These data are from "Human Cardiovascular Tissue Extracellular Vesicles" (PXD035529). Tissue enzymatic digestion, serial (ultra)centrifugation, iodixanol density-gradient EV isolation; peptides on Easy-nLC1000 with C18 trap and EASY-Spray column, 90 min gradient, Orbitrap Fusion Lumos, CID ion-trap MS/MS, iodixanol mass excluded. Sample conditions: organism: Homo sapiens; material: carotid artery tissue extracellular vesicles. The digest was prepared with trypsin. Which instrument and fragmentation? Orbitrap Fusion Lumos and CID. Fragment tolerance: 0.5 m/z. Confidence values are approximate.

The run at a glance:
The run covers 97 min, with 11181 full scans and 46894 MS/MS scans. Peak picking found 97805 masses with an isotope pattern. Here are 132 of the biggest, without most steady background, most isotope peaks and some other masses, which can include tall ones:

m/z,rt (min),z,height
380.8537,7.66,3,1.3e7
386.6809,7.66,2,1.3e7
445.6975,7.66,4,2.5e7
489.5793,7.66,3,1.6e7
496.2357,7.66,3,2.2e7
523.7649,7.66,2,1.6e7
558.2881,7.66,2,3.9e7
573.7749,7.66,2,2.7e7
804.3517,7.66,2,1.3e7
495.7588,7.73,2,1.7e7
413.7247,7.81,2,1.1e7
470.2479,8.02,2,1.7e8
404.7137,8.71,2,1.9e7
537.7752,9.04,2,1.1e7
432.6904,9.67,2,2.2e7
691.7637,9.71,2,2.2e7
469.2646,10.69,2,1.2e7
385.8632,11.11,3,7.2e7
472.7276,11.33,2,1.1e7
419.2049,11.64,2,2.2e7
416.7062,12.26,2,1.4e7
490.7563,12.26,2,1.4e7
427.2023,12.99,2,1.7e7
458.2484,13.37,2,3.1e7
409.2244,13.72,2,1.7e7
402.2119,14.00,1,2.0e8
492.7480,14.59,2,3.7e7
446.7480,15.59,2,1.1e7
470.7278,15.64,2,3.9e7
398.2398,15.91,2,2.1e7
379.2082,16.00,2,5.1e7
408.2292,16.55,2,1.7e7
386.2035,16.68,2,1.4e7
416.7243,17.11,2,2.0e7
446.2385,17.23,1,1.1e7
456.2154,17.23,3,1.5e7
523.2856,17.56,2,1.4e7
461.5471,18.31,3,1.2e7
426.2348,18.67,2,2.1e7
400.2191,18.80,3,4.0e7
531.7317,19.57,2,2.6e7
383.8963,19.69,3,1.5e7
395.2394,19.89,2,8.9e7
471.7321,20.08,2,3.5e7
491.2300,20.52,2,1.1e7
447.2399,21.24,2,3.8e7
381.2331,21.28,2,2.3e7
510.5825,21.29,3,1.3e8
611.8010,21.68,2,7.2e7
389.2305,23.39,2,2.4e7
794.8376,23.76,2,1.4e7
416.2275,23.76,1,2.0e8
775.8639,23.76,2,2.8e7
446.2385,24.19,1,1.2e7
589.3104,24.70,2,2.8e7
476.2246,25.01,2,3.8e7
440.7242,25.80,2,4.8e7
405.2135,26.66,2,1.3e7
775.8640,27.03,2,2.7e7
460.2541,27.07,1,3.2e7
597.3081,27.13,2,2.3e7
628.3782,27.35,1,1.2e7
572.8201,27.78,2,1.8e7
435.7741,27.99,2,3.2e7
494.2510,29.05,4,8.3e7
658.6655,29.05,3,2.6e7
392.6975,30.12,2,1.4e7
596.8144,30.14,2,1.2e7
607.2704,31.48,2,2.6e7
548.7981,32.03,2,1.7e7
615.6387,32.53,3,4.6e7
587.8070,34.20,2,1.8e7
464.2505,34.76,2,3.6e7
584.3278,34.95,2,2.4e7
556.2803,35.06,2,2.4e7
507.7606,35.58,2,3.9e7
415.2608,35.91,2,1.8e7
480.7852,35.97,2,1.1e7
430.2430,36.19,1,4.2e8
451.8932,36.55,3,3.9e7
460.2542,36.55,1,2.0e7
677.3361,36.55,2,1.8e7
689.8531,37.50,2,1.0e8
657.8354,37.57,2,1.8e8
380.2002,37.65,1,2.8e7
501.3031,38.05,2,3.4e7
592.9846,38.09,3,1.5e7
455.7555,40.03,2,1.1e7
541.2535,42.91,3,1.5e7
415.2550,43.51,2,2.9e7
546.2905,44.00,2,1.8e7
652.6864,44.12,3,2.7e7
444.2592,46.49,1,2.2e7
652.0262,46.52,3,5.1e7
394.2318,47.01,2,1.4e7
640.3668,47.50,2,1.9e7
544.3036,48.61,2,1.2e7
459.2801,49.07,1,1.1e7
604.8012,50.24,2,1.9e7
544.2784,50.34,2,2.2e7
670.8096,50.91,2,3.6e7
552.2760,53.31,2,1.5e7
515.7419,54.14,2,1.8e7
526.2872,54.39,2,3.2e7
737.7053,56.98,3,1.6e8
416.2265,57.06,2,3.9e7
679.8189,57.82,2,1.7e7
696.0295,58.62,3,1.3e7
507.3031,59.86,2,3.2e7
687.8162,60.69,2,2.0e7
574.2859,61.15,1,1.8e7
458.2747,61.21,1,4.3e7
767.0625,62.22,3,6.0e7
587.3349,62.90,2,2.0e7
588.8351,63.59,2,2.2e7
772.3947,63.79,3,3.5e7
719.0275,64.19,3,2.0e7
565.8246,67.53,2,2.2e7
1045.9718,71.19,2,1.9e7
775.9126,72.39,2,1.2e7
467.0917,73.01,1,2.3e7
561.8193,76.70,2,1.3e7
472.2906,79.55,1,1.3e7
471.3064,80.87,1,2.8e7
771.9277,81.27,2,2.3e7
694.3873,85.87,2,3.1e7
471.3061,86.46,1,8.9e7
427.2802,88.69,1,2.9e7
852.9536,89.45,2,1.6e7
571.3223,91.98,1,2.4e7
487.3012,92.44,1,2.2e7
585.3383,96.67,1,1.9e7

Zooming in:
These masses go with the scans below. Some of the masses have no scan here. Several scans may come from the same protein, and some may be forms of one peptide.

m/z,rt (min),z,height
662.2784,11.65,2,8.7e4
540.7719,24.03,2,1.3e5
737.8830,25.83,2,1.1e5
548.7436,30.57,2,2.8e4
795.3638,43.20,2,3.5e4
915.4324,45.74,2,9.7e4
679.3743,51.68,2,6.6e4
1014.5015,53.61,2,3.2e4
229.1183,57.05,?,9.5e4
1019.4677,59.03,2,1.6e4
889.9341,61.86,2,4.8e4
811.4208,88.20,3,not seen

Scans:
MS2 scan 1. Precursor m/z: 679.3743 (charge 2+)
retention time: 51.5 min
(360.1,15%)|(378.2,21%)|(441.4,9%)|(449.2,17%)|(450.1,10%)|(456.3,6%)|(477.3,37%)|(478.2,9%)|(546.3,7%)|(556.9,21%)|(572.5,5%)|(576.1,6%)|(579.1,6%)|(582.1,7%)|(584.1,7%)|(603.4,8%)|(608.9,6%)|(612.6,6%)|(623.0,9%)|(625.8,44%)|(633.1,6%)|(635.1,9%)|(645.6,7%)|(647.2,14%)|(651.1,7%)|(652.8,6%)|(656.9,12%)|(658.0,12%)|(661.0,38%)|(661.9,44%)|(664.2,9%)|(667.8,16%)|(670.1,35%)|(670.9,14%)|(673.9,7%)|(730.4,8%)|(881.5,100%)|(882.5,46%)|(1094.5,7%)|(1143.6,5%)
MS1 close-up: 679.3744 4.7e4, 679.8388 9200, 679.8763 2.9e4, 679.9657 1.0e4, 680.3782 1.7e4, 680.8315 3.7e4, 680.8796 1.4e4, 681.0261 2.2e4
Best candidate: LTM[Dioxidation]VPPNIAELK (confidence 40%); anything else (confidence 60%)
From: Ras suppressor protein 1 (RSU1, Q15404), if the peptide is right
Peaks accounted for: 881.5 (y8), 441.4 (y8++), 1143.6 (y10 +M[Dioxidation]V), 572.5 (y10++), 623.0 (y11++ +T), 378.2 (b3 +LTM[Dioxidation]), 477.3 (b4 +V), 360.1 (b3-H2O), 449.2 (a4), 546.3 (a5), 670.1 (precursor-H2O++), 478.2 (b4 iso1), 882.5 (y8 iso1)

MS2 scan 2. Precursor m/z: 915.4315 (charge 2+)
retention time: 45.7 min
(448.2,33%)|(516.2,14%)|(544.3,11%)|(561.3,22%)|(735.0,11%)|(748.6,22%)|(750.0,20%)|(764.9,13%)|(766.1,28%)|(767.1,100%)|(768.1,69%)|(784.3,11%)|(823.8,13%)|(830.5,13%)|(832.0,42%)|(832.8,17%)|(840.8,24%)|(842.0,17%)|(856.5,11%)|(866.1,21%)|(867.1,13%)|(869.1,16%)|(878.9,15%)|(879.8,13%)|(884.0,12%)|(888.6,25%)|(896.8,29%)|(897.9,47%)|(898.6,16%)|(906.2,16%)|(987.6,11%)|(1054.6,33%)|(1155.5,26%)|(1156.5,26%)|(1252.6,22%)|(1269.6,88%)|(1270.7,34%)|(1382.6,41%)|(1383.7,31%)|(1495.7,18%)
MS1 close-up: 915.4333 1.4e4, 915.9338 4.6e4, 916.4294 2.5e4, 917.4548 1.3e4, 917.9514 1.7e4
Best candidate: NGYLINTDNTYEGEVK (confidence 90%)
From: Phage tail protein (NCTC503_02173, A0A4U9RQC9, Hathewaya histolytica)
Peaks accounted for: 1054.6 (y9), 1155.5 (y10 +T), 1269.6 (y11 +N), 1382.6 (y12 +I), 1495.7 (y13 +L), 748.6 (y13++), 448.2 (b4), 1252.6 (b11-NH3), 544.3 (b5-NH3 or y5-NH3), 561.3 (y5 or b5), 906.2 (precursor-H2O++), 1270.7 (y11 iso1), 1383.7 (y12 iso1)

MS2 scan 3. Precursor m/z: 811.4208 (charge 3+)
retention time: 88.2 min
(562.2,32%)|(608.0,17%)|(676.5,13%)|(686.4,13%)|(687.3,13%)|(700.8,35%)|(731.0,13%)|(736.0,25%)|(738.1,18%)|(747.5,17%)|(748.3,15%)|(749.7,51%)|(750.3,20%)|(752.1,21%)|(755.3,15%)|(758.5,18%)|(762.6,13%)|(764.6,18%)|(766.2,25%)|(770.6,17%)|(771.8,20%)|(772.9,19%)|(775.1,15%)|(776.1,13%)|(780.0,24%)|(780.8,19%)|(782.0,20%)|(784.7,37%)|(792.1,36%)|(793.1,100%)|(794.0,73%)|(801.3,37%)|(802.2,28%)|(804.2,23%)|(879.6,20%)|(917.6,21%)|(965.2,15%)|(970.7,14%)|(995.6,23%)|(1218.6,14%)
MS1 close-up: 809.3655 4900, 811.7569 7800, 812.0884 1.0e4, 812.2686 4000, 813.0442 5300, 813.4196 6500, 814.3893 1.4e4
Best candidate: ILLM[Dioxidation]DLNEEDPTVLELGITGSK (confidence 35%); anything else (confidence 65%)
From: Serum paraoxonase/arylesterase 1 (PON1, P27169), if the peptide is right
Peaks accounted for: 562.2 (y6), 804.2 (y8 +EL), 917.6 (y9 +L), 608.0 (y12++ +PTV), 1218.6 (b10), 758.5 (b13++ +PTV), 879.6 (b15++ +LE), 749.7 (b13-H2O++)

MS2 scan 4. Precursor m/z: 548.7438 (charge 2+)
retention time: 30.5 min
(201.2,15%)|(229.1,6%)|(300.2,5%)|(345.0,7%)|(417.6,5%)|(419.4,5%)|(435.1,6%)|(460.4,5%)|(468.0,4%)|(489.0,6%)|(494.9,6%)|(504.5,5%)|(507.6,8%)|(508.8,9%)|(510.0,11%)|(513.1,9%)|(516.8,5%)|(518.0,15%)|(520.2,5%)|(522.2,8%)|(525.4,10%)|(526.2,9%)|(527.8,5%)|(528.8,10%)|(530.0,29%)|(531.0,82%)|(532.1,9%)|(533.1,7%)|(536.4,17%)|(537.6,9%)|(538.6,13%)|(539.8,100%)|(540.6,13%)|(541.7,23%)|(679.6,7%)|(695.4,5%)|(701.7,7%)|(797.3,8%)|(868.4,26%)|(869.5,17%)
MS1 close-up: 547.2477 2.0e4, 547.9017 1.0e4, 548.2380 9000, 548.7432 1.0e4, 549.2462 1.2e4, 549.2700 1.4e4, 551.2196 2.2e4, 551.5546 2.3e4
Best candidate: none found

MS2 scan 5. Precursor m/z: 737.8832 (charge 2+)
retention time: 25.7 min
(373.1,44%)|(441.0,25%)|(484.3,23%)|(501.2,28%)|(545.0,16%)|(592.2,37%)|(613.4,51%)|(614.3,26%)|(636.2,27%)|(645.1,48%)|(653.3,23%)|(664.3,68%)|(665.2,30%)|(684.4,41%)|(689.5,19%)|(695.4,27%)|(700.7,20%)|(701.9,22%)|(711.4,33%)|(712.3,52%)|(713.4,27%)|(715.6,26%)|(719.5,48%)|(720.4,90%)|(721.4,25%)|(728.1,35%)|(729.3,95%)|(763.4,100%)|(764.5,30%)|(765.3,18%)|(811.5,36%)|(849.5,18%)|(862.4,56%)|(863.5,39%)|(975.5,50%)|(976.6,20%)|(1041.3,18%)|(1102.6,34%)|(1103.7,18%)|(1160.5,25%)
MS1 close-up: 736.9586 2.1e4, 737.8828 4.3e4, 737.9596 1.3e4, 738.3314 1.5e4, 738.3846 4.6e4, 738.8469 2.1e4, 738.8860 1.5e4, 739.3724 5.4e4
Best candidate: VSQGQLVVM[Dioxidation]QPEK (confidence 90%)
From: Protein disulfide-isomerase A4 (PDIA4, P13667)
Peaks accounted for: 373.1 (y3 +PEK), 501.2 (y4 +Q), 664.3 (y5 +M[Dioxidation]), 763.4 (y6 +V), 862.4 (y7 +V), 975.5 (y8 +L), 645.1 (y11++ +QGQ), 613.4 (b6), 712.3 (b7 +V), 811.5 (b8 +V), 1102.6 (b10 +M[Dioxidation]Q), 484.3 (y4-NH3), 695.4 (b7-NH3), 729.3 (precursor-H2O++), 614.3 (b6 iso1), 665.2 (y5 iso1), 713.4 (b7 iso1), 764.5 (y6 iso1), 863.5 (y7 iso1), 976.6 (y8 iso1)

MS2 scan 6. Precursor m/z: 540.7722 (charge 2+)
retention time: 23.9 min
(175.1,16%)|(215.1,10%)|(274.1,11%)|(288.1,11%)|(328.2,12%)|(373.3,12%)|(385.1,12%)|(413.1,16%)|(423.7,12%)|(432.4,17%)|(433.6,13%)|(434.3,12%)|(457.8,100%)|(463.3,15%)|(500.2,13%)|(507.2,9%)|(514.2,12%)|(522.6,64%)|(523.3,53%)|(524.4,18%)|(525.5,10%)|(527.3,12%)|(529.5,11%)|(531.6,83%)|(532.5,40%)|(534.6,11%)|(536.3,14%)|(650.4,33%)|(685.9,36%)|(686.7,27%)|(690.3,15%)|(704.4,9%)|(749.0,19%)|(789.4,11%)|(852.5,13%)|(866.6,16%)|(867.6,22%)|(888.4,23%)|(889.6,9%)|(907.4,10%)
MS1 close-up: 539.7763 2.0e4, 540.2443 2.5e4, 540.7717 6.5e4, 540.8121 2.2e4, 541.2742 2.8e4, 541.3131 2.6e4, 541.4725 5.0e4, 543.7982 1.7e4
Best candidate: ESTLNM[Dioxidation]VVR (confidence 90%)
From: Serine protease HTRA1 (HTRA1, Q92743)
Peaks accounted for: 175.1 (y1 +R), 274.1 (y2 +V), 373.3 (y3 +V), 536.3 (y4 +M[Dioxidation]), 650.4 (y5 +N), 413.1 (b4-H2O), 527.3 (b5-H2O), 690.3 (b6-H2O), 789.4 (b7-H2O), 888.4 (b8-H2O), 531.6 (precursor-H2O++), 889.6 (b8-H2O iso1)

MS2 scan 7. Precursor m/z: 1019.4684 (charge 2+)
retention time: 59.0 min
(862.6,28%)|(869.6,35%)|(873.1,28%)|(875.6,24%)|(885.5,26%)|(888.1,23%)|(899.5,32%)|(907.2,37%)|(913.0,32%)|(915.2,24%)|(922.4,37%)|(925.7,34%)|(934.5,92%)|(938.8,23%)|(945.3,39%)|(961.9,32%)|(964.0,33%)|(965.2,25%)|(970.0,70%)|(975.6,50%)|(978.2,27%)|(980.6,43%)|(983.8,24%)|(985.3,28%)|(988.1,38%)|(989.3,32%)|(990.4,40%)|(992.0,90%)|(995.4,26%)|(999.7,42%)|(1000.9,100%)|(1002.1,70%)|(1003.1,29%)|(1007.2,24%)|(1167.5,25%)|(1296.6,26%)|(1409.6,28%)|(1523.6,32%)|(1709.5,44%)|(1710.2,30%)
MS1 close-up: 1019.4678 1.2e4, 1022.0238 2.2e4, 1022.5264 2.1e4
Best candidate: VAGTGEGGLEEM[Dioxidation]VEELNSGK (confidence 35%); anything else (confidence 65%)
From: Drebrin-like protein (DBNL, Q9UJU6), if the peptide is right
Peaks accounted for: 875.6 (y8), 1167.5 (y10 +EM[Dioxidation]), 1296.6 (y11 +E), 1409.6 (y12 +L), 1523.6 (y14 +GG), 1709.5 (y16 +GE), 934.5 (y18++ +GT), 970.0 (y19++ +A)

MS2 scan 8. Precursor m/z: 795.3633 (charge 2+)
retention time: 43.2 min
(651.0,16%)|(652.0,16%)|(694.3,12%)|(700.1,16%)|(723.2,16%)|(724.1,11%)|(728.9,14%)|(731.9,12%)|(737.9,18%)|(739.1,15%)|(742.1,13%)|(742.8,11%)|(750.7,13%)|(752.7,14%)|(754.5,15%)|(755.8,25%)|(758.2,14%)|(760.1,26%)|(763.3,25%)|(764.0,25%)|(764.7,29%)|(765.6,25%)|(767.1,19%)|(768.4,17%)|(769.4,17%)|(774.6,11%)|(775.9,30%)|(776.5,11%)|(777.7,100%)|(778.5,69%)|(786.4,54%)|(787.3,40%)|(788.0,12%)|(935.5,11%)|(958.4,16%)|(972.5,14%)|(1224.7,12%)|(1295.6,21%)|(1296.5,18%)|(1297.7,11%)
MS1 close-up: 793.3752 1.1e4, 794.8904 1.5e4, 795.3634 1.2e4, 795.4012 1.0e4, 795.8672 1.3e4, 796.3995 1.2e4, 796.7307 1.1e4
Best candidate: FM[Oxidation]ATNDLM[Dioxidation]TELQK (confidence 35%); anything else (confidence 65%)
From: Cullin-associated NEDD8-dissociated protein 1 (CAND1, Q86VP6), if the peptide is right
Peaks accounted for: 1224.7 (y10), 1295.6 (y11 +A), 972.5 (b8), 763.3 (y6-H2O), 786.4 (precursor-H2O++), 1296.5 (y11 iso1)

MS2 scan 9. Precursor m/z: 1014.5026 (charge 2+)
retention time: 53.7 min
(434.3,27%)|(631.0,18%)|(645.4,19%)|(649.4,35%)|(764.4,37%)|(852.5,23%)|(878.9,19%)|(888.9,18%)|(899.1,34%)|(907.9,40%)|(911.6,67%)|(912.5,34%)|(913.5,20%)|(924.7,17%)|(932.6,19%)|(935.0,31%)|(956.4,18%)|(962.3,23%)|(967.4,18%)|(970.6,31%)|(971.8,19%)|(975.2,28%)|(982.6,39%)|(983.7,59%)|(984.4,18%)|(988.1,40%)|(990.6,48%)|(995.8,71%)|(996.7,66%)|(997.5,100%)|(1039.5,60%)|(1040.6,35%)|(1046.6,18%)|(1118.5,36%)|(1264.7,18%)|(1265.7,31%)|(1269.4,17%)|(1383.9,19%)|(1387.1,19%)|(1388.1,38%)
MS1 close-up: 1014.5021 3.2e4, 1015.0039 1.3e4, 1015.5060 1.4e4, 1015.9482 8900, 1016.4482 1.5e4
Best candidate: VAVVLM[Dioxidation]DTQGAFDSQSTVK (confidence 35%); anything else (confidence 65%)
From: Atlastin-3 (ATL3, Q6DD88), if the peptide is right
Peaks accounted for: 434.3 (y4), 649.4 (y6 +SQ), 764.4 (y7 +D), 911.6 (y8 +F), 982.6 (y9 +A), 1039.5 (y10 +G), 645.4 (b6), 1046.6 (b10), 1264.7 (b12 +AF), 912.5 (y8 iso1), 1040.6 (y10 iso1)

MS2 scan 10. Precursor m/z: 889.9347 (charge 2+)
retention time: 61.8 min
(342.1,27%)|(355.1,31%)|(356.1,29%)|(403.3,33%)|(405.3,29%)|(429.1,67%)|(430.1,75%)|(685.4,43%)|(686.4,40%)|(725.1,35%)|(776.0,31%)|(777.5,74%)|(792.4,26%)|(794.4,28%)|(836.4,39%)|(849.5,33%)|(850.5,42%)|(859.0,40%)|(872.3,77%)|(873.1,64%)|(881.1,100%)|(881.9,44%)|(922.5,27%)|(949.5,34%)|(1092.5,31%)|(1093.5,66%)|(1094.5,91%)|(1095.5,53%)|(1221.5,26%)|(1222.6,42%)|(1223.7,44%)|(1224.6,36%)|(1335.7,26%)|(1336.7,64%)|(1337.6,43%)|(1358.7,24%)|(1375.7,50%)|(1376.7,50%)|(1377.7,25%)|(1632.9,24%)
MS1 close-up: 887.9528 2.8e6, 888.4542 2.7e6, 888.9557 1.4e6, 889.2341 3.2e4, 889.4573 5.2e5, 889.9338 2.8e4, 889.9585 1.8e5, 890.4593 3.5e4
Best candidate: WLTGSGEVIFSNEPDK (confidence 60%); anything else (confidence 40%)
From: Phage tail protein (NCTC503_02173, A0A4U9RQC9, Hathewaya histolytica), if the peptide is right
Peaks accounted for: 836.4 (y7), 949.5 (y8 +I), 1632.9 (b15), 342.1 (y3-NH3), 881.1 (precursor-H2O++)

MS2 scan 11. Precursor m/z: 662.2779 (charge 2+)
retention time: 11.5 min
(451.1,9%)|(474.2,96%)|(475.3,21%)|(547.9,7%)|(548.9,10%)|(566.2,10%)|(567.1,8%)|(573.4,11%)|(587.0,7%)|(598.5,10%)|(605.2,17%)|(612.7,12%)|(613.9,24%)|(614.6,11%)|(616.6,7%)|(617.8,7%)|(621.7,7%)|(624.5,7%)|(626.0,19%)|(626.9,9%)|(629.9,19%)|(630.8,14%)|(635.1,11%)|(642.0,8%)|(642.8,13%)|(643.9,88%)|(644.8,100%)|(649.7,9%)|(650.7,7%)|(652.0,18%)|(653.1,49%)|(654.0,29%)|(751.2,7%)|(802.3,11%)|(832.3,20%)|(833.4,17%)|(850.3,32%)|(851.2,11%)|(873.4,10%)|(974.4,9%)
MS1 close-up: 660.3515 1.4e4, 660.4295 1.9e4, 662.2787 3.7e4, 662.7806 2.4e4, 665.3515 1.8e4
Best candidate: M[Dioxidation]DATANDVPSDR (confidence 40%); anything else (confidence 60%)
From: Protein disulfide-isomerase A4 (PDIA4, P13667), if the peptide is right
Peaks accounted for: 474.2 (y4), 573.4 (y5 +V), 802.3 (y7 +ND), 873.4 (y8 +A), 974.4 (y9 +T), 451.1 (b4), 751.2 (b7 +AND), 850.3 (b8 +V), 832.3 (b8-H2O), 653.1 (precursor-H2O++), 475.3 (y4 iso1), 851.2 (b8 iso1)

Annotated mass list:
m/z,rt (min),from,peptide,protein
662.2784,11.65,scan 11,M[Dioxidation]DATANDVPSDR (only a guess),"PDIA4, if the peptide is right"
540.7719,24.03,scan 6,ESTLNM[Dioxidation]VVR,HTRA1
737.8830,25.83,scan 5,VSQGQLVVM[Dioxidation]QPEK,PDIA4
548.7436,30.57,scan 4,unlabelled,-
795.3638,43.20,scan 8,FM[Oxidation]ATNDLM[Dioxidation]TELQK (only a guess),"CAND1, if the peptide is right"
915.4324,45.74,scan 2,NGYLINTDNTYEGEVK,Phage tail protein (A0A4U9RQC9)
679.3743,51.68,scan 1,LTM[Dioxidation]VPPNIAELK (only a guess),"RSU1, if the peptide is right"
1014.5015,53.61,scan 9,VAVVLM[Dioxidation]DTQGAFDSQSTVK (only a guess),"ATL3, if the peptide is right"
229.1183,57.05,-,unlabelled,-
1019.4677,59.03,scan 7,VAGTGEGGLEEM[Dioxidation]VEELNSGK (only a guess),"DBNL, if the peptide is right"
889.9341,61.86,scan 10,WLTGSGEVIFSNEPDK (uncertain),"Phage tail protein (A0A4U9RQC9), if the peptide is right"
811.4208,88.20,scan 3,ILLM[Dioxidation]DLNEEDPTVLELGITGSK (only a guess),"PON1, if the peptide is right"